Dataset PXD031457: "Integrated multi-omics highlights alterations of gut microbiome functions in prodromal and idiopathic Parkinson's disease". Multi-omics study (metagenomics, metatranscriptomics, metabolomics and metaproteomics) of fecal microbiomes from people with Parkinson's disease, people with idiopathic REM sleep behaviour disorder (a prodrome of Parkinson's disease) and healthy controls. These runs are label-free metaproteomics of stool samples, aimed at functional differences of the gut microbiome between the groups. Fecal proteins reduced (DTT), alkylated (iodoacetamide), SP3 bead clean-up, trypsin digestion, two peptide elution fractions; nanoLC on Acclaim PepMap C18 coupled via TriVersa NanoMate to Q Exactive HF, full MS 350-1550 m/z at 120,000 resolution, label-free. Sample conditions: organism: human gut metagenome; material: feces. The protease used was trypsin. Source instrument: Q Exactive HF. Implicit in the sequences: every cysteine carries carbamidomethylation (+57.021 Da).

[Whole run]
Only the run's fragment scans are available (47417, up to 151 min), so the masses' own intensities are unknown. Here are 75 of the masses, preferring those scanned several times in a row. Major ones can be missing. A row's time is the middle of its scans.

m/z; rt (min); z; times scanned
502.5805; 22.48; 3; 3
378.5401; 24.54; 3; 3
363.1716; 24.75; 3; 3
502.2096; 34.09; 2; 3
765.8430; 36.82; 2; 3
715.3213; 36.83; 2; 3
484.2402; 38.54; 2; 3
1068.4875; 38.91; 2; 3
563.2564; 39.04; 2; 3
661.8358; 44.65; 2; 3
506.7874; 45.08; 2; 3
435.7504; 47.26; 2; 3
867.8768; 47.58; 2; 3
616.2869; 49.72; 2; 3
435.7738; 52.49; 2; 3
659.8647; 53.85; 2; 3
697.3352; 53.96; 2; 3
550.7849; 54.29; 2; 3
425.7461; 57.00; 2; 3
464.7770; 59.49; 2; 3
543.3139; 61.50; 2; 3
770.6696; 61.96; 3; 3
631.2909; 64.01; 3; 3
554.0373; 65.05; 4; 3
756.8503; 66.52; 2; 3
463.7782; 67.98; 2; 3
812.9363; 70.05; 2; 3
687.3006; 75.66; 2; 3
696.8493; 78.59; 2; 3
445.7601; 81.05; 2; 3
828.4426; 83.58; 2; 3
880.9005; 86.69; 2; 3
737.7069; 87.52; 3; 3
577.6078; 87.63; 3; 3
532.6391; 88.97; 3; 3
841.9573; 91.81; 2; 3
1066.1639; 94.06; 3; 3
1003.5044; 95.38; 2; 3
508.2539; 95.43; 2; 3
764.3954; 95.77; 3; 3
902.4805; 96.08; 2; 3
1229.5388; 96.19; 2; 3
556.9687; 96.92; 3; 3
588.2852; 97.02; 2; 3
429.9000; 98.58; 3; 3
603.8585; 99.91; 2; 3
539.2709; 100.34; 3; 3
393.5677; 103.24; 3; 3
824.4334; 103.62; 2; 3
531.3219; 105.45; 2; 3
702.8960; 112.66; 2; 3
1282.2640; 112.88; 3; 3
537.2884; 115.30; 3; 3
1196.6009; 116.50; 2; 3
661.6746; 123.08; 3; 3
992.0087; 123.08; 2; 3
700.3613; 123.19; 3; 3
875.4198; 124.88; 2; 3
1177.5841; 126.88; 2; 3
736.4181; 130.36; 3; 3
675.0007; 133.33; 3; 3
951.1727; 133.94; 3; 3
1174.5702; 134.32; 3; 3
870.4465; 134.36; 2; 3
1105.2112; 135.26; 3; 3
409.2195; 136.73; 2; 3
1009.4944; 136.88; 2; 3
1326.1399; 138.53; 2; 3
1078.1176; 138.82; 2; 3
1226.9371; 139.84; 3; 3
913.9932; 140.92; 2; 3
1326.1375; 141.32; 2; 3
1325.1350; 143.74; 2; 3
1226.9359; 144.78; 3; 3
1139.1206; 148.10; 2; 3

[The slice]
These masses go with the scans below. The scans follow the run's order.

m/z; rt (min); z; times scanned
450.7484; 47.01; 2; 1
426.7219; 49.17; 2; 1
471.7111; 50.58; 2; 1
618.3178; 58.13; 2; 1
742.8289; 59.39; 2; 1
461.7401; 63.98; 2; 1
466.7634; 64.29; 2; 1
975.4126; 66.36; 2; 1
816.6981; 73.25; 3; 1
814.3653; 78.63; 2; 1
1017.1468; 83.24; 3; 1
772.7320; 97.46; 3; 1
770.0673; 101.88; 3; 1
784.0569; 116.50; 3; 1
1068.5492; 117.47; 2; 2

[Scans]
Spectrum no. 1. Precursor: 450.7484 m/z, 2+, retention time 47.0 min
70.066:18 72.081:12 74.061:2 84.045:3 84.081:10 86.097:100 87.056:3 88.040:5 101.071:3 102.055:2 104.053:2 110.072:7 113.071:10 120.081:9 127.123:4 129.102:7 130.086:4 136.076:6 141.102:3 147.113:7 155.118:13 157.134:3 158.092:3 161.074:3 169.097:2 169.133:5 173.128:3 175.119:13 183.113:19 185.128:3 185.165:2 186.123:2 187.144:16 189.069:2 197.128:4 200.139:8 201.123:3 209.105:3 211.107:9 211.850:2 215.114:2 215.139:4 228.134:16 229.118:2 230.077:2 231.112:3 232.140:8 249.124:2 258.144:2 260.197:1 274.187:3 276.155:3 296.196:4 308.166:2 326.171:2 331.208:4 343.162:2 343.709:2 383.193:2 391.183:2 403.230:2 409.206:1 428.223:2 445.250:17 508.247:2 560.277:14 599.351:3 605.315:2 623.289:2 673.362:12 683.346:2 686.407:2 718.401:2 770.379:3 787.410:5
Proposed peptide: LNLDNVGR
Confidence in the match: almost certain, 99%
Competing matches: -
Annotated peaks:
- imm(V), 72.081
- imm(L/I), 86.097
- imm(N), 87.056
- imm(D), 88.040
- y1-NH3, 158.092
- y1, 175.119
- a2, 200.139
- LD-CO internal, 201.123
- b2-NH3, 211.107
- y2-NH3, 215.114
- b2, 228.134
- LD internal, 229.118
- DN internal, 230.077
- y2, 232.140
- y3, 331.208
- NLD internal, 343.162
- y4-NH3, 428.223
- y4, 445.250
- y5, 560.277
- y6, 673.362
- y7-NH3, 770.379
- y7, 787.410

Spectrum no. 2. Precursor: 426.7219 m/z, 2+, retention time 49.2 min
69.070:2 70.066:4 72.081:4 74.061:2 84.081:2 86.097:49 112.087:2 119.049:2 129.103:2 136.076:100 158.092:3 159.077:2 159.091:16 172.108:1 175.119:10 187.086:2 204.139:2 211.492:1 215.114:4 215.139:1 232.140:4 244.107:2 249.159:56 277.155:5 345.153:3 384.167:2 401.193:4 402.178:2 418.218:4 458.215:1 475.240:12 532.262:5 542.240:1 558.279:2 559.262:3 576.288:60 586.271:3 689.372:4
Proposed peptide: YITGWGR
Confidence in the match: almost certain, 99%
Competing matches: -
Annotated peaks:
- imm(T), 74.061
- imm(L/I), 86.097
- imm(R-NH3), 112.087
- imm(Y), 136.076
- y1-NH3, 158.092
- TG internal, 159.077
- imm(W), 159.091
- y1, 175.119
- y2-NH3, 215.114
- IT internal, 215.139
- y2, 232.140
- GW internal, 244.107
- a2, 249.159
- b2, 277.155
- TGW internal, 345.153
- y3-NH3, 401.193
- TGWG internal, 402.178
- y3, 418.218
- y4-NH3, 458.215
- y4, 475.240
- y5-H2O, 558.279
- y5-NH3, 559.262
- y5, 576.288
- y6, 689.372

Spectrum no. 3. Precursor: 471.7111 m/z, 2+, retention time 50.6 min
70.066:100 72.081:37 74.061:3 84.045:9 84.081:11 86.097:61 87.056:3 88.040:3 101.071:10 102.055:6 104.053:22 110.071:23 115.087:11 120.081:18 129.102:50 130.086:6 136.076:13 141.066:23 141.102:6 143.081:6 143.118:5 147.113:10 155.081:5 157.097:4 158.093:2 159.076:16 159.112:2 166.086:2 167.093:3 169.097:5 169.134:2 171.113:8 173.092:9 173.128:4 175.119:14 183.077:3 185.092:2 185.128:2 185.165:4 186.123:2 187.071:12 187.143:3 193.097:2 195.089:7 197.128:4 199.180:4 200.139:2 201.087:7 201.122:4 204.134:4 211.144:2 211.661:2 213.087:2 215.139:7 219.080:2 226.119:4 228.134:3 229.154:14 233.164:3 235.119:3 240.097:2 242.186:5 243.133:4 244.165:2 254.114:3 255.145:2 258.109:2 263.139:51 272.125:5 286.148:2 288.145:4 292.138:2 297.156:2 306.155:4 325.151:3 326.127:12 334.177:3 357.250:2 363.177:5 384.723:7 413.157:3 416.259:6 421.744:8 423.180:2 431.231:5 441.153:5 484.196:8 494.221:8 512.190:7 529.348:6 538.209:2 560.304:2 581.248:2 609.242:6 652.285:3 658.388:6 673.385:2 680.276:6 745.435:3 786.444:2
Proposed peptide: ADMGHPAPF
Confidence in the match: about even, 40%
Competing matches: other [about even, 60%]
Annotated peaks:
- imm(P), 70.066
- imm(D), 88.040
- imm(M), 104.053
- imm(H), 110.071
- imm(F), 120.081
- a2, 159.076
- y1, 166.086
- b2, 187.071
- y2, 263.139
- GHP internal, 292.138
- HPA internal, 306.155
- MGH internal, 326.127
- y3, 334.177
- GHPA internal, 363.177
- MGHP internal, 423.180
- y4, 431.231
- DMGH internal, 441.153
- a5, 484.196
- b5, 512.190
- a6, 581.248
- b6, 609.242
- a7, 652.285
- b7, 680.276

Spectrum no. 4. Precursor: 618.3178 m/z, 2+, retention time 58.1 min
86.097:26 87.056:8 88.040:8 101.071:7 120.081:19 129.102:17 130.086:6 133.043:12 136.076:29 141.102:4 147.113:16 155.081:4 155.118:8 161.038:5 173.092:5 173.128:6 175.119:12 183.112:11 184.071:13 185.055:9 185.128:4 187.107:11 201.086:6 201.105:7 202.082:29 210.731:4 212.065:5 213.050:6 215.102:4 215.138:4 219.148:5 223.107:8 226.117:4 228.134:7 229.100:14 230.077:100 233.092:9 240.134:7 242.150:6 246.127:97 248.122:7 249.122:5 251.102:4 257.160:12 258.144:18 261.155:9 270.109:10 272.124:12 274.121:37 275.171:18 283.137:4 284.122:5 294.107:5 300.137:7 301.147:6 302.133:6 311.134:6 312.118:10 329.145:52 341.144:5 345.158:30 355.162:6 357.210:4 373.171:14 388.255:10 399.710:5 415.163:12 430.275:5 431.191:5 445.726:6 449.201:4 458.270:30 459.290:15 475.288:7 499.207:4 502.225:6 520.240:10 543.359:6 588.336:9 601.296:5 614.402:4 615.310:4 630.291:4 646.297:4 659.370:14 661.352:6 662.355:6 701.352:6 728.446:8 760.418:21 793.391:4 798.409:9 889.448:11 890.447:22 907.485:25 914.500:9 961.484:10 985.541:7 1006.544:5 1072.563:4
Proposed peptide: NDVFTAEAIQK
Confidence in the match: almost certain, 99%
Competing matches: -
Annotated peaks:
- imm(L/I), 86.097
- a1, 87.056
- imm(D), 88.040
- imm(Q), 101.071
- imm(F), 120.081
- y1-H2O, 129.102
- y1-NH3, 130.086
- y1, 147.113
- a2, 202.082
- b2-H2O, 212.065
- b2-NH3, 213.050
- b2, 230.077
- y2-H2O, 257.160
- y2-NH3, 258.144
- AEA internal, 272.124
- y2, 275.171
- TAE-H2O internal, 284.122
- a3, 301.147
- TAE internal, 302.133
- b3-H2O, 311.134
- b3-NH3, 312.118
- b3, 329.145
- TAEA internal, 373.171
- y3, 388.255
- FTAE internal, 449.201
- y4, 459.290
- y5, 588.336
- b6-H2O, 630.291
- y6, 659.370
- y7, 760.418
- y8, 907.485

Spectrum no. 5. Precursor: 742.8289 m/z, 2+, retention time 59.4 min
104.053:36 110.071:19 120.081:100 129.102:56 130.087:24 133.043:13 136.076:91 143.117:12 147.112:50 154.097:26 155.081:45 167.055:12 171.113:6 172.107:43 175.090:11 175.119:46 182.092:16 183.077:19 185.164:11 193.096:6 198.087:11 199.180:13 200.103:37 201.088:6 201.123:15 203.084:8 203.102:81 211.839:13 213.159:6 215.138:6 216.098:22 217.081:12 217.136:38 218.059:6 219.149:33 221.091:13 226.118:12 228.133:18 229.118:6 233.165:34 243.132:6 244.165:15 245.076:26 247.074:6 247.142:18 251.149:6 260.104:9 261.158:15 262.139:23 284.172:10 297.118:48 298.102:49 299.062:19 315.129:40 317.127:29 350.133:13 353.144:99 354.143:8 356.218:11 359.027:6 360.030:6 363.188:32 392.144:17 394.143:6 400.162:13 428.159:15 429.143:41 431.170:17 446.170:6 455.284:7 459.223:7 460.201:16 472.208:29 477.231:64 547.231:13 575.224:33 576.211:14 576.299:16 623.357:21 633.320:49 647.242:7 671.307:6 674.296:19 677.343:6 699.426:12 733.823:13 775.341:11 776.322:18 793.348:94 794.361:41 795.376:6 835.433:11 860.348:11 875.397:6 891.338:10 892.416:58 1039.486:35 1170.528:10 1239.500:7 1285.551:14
Proposed peptide: QADMFVCGVNTDK
Confidence in the match: almost certain, 99%
Competing matches: -
Annotated peaks:
- imm(M), 104.053
- imm(F), 120.081
- y1-H2O, 129.102
- y1-NH3, 130.087
- imm(C(cam)), 133.043
- y1, 147.112
- a2, 172.107
- b2-H2O, 182.092
- b2-NH3, 183.077
- NT-H2O internal, 198.087
- b2, 200.103
- NT internal, 216.098
- TD internal, 217.081
- CG internal, 218.059
- FV-CO internal, 219.149
- DM internal, 247.074
- FV internal, 247.142
- VC internal, 260.104
- y2, 262.139
- b3-H2O, 297.118
- b3-NH3, 298.102
- b3, 315.129
- VCG internal, 317.127
- y3, 363.188
- DMF internal, 394.143
- b4-H2O, 428.159
- b4-NH3, 429.143
- CGVN internal, 431.170
- b4, 446.170
- y4-H2O, 459.223
- y4-NH3, 460.201
- y4, 477.231
- b5-H2O, 575.224
- b5-NH3, 576.211
- y5, 576.299
- y6, 633.320
- b6-H2O, 674.296
- p-H2O++, 733.823
- y7-H2O, 775.341
- y7-NH3, 776.322
- y7, 793.348
- y8-NH3, 875.397
- y8, 892.416
- y9, 1039.486
- y10, 1170.528
- y11, 1285.551

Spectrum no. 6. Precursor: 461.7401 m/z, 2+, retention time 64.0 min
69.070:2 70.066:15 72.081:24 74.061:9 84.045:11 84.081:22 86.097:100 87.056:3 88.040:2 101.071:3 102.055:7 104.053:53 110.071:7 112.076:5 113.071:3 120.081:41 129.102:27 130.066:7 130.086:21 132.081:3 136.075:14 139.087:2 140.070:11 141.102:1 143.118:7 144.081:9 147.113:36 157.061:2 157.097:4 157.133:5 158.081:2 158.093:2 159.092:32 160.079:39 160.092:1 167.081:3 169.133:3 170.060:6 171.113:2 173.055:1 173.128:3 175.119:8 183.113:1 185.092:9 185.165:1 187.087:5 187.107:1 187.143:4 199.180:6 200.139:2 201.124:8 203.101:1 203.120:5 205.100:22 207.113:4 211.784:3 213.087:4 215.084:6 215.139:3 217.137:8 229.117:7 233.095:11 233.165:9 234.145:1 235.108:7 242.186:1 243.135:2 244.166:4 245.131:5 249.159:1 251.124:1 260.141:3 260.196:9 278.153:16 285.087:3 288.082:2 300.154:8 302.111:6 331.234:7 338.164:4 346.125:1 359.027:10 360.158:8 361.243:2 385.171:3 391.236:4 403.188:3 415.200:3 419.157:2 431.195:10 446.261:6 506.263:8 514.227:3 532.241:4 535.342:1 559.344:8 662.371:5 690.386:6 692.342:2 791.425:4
Proposed peptide: MTMIDAIK
Confidence in the match: almost certain, 99%
Competing matches: -
Annotated peaks:
- imm(T), 74.061
- imm(K-NH3), 84.081
- imm(L/I), 86.097
- imm(D), 88.040
- imm(M), 104.053
- y1-H2O, 129.102
- y1-NH3, 130.086
- y1, 147.113
- a2, 205.100
- b2-H2O, 215.084
- b2, 233.095
- y2-H2O, 242.186
- y2, 260.196
- IDA internal, 300.154
- y3, 331.234
- b3-H2O, 346.125
- MID internal, 360.158
- MIDA internal, 431.195
- y4, 446.261
- y5, 559.344
- y6, 690.386
- y7, 791.425

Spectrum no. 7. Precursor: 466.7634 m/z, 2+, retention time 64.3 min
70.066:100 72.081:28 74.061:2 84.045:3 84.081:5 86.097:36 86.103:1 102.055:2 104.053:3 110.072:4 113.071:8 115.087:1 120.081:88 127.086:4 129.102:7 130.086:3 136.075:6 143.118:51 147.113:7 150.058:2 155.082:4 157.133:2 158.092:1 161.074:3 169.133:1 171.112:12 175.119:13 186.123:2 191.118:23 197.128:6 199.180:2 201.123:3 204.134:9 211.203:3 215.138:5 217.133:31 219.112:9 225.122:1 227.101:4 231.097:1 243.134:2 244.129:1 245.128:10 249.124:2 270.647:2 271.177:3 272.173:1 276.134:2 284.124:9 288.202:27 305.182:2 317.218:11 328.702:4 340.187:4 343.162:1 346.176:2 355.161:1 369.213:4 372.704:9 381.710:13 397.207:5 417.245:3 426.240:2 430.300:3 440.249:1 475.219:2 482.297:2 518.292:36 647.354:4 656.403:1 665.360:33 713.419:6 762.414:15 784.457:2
Proposed peptide: AVPFTELR
Confidence in the match: almost certain, 98%
Competing matches: -
Annotated peaks:
- imm(P), 70.066
- imm(V), 72.081
- imm(T), 74.061
- imm(E-H2O), 84.045
- imm(L/I), 86.097
- imm(E), 102.055
- imm(F), 120.081
- a2, 143.118
- y1-NH3, 158.092
- VP-CO internal, 169.133
- b2, 171.112
- y1, 175.119
- VP internal, 197.128
- EL-CO internal, 215.138
- PF-CO internal, 217.133
- EL-H2O internal, 225.122
- TE internal, 231.097
- EL internal, 243.134
- PF internal, 245.128
- FT internal, 249.124
- y2-NH3, 271.177
- y2, 288.202
- PFT internal, 346.176
- y6-H2O++, 372.704
- y6++, 381.710
- y3, 417.245
- PFTE internal, 475.219
- y4, 518.292
- y5-H2O, 647.354
- y5, 665.360
- y6, 762.414

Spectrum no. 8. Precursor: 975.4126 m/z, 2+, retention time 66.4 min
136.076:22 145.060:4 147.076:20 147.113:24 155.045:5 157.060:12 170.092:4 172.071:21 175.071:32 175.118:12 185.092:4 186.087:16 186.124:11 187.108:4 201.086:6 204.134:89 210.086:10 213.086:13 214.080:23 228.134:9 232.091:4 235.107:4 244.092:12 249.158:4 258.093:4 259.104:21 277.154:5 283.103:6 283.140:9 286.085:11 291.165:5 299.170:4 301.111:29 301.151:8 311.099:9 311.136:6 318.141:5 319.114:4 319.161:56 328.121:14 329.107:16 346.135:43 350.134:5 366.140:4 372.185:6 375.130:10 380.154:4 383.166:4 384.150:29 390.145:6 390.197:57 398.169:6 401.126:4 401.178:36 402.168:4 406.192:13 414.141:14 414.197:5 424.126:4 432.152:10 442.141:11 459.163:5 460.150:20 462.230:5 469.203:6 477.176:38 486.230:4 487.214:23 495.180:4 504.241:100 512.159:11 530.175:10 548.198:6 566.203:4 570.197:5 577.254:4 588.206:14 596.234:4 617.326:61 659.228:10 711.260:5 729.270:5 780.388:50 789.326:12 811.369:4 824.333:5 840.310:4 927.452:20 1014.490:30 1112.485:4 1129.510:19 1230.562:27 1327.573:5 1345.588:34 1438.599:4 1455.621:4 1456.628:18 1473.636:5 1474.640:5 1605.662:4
Proposed peptide: SSGNMQDTDSFYLNADGK
Confidence in the match: almost certain, 99%
Competing matches: -
Annotated peaks:
- imm(Y), 136.076
- SG internal, 145.060
- a2, 147.076
- y1, 147.113
- b2-H2O, 157.060
- GN internal, 172.071
- b2, 175.071
- NA internal, 186.087
- y2-H2O, 186.124
- y2-NH3, 187.108
- y2, 204.134
- b3-H2O, 214.080
- LN internal, 228.134
- b3, 232.091
- SF internal, 235.107
- QD internal, 244.092
- YL-CO internal, 249.158
- SGN internal, 259.104
- YL internal, 277.154
- LNA internal, 299.170
- NAD internal, 301.111
- y3-H2O, 301.151
- FY internal, 311.136
- a4, 318.141
- y3, 319.161
- b4-H2O, 328.121
- b4-NH3, 329.107
- b4, 346.135
- DSF internal, 350.134
- y4-H2O, 372.185
- MQD internal, 375.130
- SGNM internal, 390.145
- y4, 390.197
- SFY internal, 398.169
- LNAD internal, 414.197
- b5-H2O, 459.163
- b5-NH3, 460.150
- b5, 477.176
- y5-H2O, 486.230
- y5-NH3, 487.214
- y5, 504.241
- b6-NH3, 588.206
- y6, 617.326
- y7, 780.388
- y8, 927.452
- y9, 1014.490
- y10-NH3, 1112.485
- y10, 1129.510
- y11, 1230.562
- y12-H2O, 1327.573
- y12, 1345.588
- y13-NH3, 1456.628
- y13, 1473.636
- y13 isotope, 1474.640

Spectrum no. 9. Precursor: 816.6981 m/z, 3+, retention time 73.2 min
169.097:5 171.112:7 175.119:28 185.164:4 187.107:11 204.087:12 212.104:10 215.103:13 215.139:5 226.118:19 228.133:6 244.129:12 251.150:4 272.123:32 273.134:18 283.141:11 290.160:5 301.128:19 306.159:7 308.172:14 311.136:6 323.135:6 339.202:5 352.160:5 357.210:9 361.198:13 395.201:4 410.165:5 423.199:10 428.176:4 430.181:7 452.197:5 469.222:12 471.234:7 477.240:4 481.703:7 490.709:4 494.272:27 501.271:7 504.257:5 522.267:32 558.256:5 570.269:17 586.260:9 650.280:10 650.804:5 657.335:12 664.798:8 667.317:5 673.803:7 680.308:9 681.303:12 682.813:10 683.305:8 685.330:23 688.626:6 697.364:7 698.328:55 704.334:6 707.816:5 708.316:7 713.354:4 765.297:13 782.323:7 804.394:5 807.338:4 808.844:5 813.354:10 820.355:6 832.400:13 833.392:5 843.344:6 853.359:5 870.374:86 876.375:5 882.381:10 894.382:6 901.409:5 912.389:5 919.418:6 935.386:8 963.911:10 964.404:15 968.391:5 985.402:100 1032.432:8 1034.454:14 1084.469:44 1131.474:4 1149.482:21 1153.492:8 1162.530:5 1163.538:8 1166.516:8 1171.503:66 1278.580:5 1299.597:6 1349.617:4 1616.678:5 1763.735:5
Proposed peptide: VDGLHYFSDDKSVDGDQTYMR
Confidence in the match: almost certain, 99%
Competing matches: -
Annotated peaks:
- GL internal, 171.112
- y1, 175.119
- a2, 187.107
- b2, 215.103
- a3, 244.129
- LH internal, 251.150
- b3, 272.123
- HY-CO internal, 273.134
- HY internal, 301.128
- y2, 306.159
- GLH internal, 308.172
- YF internal, 311.136
- DGLH internal, 423.199
- y3-NH3, 452.197
- y3, 469.222
- GLHY internal, 471.234
- a5, 494.272
- b5-H2O, 504.257
- b5, 522.267
- y4, 570.269
- y10++, 586.260
- a6, 657.335
- b6-H2O, 667.317
- b12-H2O++, 673.803
- y5-NH3, 681.303
- b12++, 682.813
- b6, 685.330
- y5, 698.328
- y12++, 707.816
- y12++ isotope, 708.316
- y14++, 808.844
- y6, 813.354
- b7, 832.400
- y7, 870.374
- y15++, 882.381
- y16++, 963.911
- y8, 985.402
- y17++, 1032.432
- b9, 1034.454
- y9, 1084.469
- b10-H2O, 1131.474
- b10, 1149.482
- y10-H2O, 1153.492
- y10, 1171.503
- y11, 1299.597
- y14, 1616.678
- y15, 1763.735

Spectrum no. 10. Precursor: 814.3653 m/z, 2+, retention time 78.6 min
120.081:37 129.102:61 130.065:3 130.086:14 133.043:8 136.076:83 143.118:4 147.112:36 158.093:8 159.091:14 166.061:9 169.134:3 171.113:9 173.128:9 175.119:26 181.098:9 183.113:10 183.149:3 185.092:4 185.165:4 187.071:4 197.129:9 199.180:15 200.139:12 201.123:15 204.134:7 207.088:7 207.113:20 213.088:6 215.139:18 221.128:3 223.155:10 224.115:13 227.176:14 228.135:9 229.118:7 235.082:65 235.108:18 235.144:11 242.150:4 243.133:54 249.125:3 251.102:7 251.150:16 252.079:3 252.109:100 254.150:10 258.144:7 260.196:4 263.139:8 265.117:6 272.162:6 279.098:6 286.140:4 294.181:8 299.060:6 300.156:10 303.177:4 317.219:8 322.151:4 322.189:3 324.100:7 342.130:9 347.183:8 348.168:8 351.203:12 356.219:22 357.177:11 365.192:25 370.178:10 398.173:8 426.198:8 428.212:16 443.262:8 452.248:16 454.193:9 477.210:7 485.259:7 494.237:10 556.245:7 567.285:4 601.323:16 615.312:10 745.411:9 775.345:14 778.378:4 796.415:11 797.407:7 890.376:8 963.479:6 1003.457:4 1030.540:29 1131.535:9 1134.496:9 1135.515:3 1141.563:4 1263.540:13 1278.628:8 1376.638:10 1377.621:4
Proposed peptide: NHIEMLDCYTGFK
Confidence in the match: almost certain, 99%
Competing matches: -
Annotated peaks:
- imm(F), 120.081
- y1-H2O, 129.102
- y1-NH3, 130.086
- imm(C(cam)), 133.043
- imm(Y), 136.076
- y1, 147.112
- a2, 224.115
- b2-NH3, 235.082
- b2, 252.109
- y2, 294.181
- b3-H2O, 347.183
- b3-NH3, 348.168
- y3, 351.203
- b3, 365.192
- y4, 452.248
- b4-NH3, 477.210
- b4, 494.237
- y5, 615.312
- y6, 775.345
- y7, 890.376
- y8, 1003.457
- y9, 1134.496
- y10, 1263.540
- y11, 1376.638

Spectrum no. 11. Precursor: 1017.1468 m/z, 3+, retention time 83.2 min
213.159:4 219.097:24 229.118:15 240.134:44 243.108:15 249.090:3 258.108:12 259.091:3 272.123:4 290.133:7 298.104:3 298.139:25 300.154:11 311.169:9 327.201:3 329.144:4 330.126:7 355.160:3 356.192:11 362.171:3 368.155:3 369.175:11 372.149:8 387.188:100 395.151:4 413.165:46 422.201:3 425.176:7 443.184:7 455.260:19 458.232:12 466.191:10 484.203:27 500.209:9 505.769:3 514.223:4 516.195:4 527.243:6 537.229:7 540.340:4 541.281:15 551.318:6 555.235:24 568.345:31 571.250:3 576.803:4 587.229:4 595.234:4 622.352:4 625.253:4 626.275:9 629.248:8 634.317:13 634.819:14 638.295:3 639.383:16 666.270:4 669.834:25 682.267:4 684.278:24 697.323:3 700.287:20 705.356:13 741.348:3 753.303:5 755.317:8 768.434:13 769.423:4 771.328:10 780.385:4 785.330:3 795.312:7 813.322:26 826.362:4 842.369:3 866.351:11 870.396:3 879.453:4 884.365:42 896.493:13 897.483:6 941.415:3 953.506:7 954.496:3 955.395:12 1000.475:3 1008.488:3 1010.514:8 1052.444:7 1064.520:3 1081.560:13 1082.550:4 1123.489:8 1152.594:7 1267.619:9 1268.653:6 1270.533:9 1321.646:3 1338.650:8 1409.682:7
Proposed peptide: VLNQIAEQGGAADAAVEAAPAEDAAEEAPAAE
Confidence in the match: almost certain, 99%
Competing matches: -
Annotated peaks:
- b2, 213.159
- y2, 219.097
- AAP internal, 240.134
- QGG internal, 243.108
- AAD internal, 258.108
- y3-H2O, 272.123
- y3, 290.133
- PAE internal, 298.139
- AVE internal, 300.154
- AAPA internal, 311.169
- b3, 327.201
- AEQ internal, 329.144
- AEE internal, 330.126
- LNQ internal, 356.192
- y4-H2O, 369.175
- EQGG internal, 372.149
- y4, 387.188
- PAED internal, 413.165
- b4, 455.260
- y5, 458.232
- PAEDA internal, 484.203
- b5-NH3, 551.318
- PAEDAA internal, 555.235
- b5, 568.345
- b6-NH3, 622.352
- b6, 639.383
- b7, 768.434
- b8-NH3, 879.453
- b8, 896.493
- b9, 953.506
- y10-H2O, 955.395
- b10, 1010.514
- b11-NH3, 1064.520
- b11, 1081.560
- b12, 1152.594
- b13, 1267.619
- y13, 1270.533
- b14-NH3, 1321.646
- b14, 1338.650
- b15, 1409.682

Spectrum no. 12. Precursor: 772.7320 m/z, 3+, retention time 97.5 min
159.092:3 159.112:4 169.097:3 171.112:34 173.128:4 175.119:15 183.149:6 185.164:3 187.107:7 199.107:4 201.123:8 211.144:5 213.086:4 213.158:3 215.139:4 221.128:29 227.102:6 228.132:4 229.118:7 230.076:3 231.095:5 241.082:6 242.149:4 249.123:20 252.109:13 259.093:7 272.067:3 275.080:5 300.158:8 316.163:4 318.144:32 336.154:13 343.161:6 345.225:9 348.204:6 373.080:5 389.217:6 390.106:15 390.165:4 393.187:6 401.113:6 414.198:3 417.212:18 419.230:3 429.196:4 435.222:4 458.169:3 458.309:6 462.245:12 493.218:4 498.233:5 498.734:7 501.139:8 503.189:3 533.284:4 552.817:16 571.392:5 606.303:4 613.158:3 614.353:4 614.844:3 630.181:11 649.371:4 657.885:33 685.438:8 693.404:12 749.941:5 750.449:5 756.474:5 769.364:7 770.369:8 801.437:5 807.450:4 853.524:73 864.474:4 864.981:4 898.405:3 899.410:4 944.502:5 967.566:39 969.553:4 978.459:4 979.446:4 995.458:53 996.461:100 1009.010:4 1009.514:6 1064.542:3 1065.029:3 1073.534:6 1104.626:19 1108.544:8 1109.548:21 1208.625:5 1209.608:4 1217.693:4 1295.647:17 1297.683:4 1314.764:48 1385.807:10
Proposed peptide: AVEECNDLAPLHNPANLIGIR
Confidence in the match: almost certain, 99%
Competing matches: -
Annotated peaks:
- b2, 171.112
- y1, 175.119
- b3, 300.158
- NDL internal, 343.161
- y3, 345.225
- PLH internal, 348.204
- CND internal, 390.106
- NDLA internal, 414.198
- b4, 429.196
- y4, 458.309
- PLHN internal, 462.245
- CNDL internal, 503.189
- y10++, 552.817
- y5, 571.392
- y12-NH3++, 649.371
- y12++, 657.885
- y6, 685.438
- y13++, 693.404
- y14++, 749.941
- y14++ isotope, 750.449
- y7, 756.474
- y15++, 807.450
- y8, 853.524
- y16++, 864.474
- y16++ isotope, 864.981
- y17++, 944.502
- y9, 967.566
- y18++, 1009.010
- y18++ isotope, 1009.514
- y19-H2O++, 1064.542
- y19-NH3++, 1065.029
- y19++, 1073.534
- y10, 1104.626
- y11, 1217.693
- y12, 1314.764
- y13, 1385.807

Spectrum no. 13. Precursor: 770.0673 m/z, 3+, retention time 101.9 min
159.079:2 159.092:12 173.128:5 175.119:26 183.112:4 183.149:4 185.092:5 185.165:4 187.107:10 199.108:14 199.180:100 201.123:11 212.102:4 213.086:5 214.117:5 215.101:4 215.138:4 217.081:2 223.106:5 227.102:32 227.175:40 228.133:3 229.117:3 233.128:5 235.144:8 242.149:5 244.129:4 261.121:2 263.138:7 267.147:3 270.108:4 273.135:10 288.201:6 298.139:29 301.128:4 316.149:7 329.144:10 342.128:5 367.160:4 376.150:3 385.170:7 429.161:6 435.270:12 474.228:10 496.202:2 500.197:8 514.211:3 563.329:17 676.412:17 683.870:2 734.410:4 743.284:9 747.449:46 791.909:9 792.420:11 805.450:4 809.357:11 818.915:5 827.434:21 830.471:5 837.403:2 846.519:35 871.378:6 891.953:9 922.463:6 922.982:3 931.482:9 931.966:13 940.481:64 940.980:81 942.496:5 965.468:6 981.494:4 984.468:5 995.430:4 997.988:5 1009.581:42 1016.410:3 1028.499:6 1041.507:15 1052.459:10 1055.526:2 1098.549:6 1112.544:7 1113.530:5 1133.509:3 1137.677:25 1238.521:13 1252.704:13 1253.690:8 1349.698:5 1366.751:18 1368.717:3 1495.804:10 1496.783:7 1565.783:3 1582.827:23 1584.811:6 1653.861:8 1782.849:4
Proposed peptide: ILSDPEASENDKYVALQFLR
Confidence in the match: almost certain, 99%
Competing matches: -
Annotated peaks:
- LS-CO internal, 173.128
- y1, 175.119
- LS-H2O internal, 183.112
- DP-CO internal, 185.092
- PE-CO internal, 199.108
- a2, 199.180
- LS internal, 201.123
- DP internal, 213.086
- SE internal, 217.081
- PE internal, 227.102
- b2, 227.175
- YV-CO internal, 235.144
- LQ internal, 242.149
- DK internal, 244.129
- YV internal, 263.138
- y2, 288.201
- PEA internal, 298.139
- LSD internal, 316.149
- DPE internal, 342.128
- PEAS internal, 385.170
- SDPE internal, 429.161
- y3, 435.270
- PEASE internal, 514.211
- y4, 563.329
- y5, 676.412
- y11++, 683.870
- y6, 747.449
- y13++, 791.909
- y14-NH3++, 818.915
- y14++, 827.434
- y7, 846.519
- y15++, 891.953
- y16-H2O++, 931.482
- y16-NH3++, 931.966
- y16++, 940.481
- y16++ isotope, 940.980
- y17++, 997.988
- y8, 1009.581
- y18++, 1041.507
- y9, 1137.677
- y10, 1252.704
- y11, 1366.751
- y12, 1495.804
- y13-NH3, 1565.783
- y13, 1582.827
- y14, 1653.861

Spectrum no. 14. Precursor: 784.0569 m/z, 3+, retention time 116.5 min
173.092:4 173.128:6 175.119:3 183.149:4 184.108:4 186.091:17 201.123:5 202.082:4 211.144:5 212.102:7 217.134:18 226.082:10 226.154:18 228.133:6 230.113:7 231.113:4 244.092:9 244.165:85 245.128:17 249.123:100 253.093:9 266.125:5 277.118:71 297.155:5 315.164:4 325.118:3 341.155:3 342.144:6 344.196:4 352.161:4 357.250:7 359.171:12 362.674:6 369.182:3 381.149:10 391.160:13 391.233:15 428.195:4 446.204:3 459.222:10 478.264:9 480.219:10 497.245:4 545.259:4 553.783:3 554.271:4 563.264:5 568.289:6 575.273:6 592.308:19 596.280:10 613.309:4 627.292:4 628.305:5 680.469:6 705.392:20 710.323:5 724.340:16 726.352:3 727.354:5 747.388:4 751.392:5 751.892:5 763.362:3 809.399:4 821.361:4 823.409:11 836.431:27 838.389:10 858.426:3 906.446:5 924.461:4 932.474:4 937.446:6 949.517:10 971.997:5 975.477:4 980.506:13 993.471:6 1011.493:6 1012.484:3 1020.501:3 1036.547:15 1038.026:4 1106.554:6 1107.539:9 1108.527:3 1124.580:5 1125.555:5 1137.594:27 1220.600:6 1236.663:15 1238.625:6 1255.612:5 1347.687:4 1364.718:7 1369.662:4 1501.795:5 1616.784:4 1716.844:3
Proposed peptide: FENPFVDHQVTSIMLNSFPK
Confidence in the match: almost certain, 99%
Competing matches: -
Annotated peaks:
- VT-CO internal, 173.128
- NP-CO internal, 184.108
- VT internal, 201.123
- NS internal, 202.082
- NP internal, 212.102
- PF-CO internal, 217.134
- EN-H2O internal, 226.082
- y2-H2O, 226.154
- QV internal, 228.133
- EN internal, 244.092
- y2, 244.165
- PF internal, 245.128
- a2, 249.123
- DH internal, 253.093
- HQ internal, 266.125
- b2, 277.118
- LNS-H2O internal, 297.155
- LNS internal, 315.164
- y6-H2O++, 344.196
- VDH internal, 352.161
- NPF internal, 359.171
- DHQ internal, 381.149
- b3, 391.160
- y3, 391.233
- MLNS internal, 446.204
- PFVD internal, 459.222
- y4, 478.264
- VDHQ internal, 480.219
- y5, 592.308
- PFVDH internal, 596.280
- y6, 705.392
- PFVDHQ internal, 724.340
- y13++, 751.392
- y13++ isotope, 751.892
- y7, 836.431
- y8, 949.517
- y17++, 980.506
- y9, 1036.547
- y10, 1137.594
- y11, 1236.663
- y12-NH3, 1347.687
- y12, 1364.718

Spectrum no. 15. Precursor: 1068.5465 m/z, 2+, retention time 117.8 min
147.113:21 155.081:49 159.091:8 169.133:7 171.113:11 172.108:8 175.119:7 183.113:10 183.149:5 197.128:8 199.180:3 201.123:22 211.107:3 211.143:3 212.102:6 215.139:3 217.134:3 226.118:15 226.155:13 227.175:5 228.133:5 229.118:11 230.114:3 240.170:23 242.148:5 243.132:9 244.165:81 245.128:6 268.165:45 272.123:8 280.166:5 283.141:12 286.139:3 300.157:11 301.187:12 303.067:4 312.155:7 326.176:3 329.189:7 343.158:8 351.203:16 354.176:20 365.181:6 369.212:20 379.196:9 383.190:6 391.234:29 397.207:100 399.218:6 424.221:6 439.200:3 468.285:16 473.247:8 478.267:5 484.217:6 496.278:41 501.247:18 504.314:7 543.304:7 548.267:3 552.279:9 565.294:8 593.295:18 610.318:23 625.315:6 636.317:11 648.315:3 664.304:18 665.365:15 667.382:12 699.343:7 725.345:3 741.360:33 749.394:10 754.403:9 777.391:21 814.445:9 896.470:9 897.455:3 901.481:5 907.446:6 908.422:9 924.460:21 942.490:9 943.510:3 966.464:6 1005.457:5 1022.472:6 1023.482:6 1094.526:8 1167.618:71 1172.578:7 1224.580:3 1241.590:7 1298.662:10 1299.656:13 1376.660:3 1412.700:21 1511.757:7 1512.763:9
Proposed peptide: EVPGLEVNMPQGAFYLFPK
Confidence in the match: almost certain, 99%
Competing matches: -
Annotated peaks:
- y1, 147.113
- a2, 201.123
- b2-H2O, 211.107
- y2-H2O, 226.155
- b2, 229.118
- y2, 244.165
- PGL internal, 268.165
- PQG internal, 283.141
- GLE internal, 300.157
- b3, 326.176
- EVN internal, 343.158
- PQGA internal, 354.176
- b4-H2O, 365.181
- b4, 383.190
- y3, 391.234
- PGLE internal, 397.207
- FYL internal, 424.221
- GAFY internal, 439.200
- a5, 468.285
- b5-H2O, 478.267
- b5, 496.278
- PQGAF internal, 501.247
- y4, 504.314
- PGLEVN internal, 610.318
- b6, 625.315
- PQGAFY internal, 664.304
- y5, 667.382
- y6, 814.445
- y16-NH3++, 897.455
- y8, 942.490
- y10, 1167.618
- y11, 1298.662
- y11 isotope, 1299.656
- y12, 1412.700
- y13, 1511.757
- y13 isotope, 1512.763

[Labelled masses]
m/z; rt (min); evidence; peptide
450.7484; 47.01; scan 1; LNLDNVGR
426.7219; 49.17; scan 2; YITGWGR
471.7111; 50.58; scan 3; ADMGHPAPF (only a guess)
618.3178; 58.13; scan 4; NDVFTAEAIQK
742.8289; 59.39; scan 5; QADMFVCGVNTDK
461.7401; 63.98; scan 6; MTMIDAIK
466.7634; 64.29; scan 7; AVPFTELR
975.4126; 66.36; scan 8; SSGNMQDTDSFYLNADGK
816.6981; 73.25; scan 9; VDGLHYFSDDKSVDGDQTYMR
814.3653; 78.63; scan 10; NHIEMLDCYTGFK
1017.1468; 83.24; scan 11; VLNQIAEQGGAADAAVEAAPAEDAAEEAPAAE
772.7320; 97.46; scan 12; AVEECNDLAPLHNPANLIGIR
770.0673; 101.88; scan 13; ILSDPEASENDKYVALQFLR
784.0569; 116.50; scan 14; FENPFVDHQVTSIMLNSFPK
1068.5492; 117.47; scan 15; EVPGLEVNMPQGAFYLFPK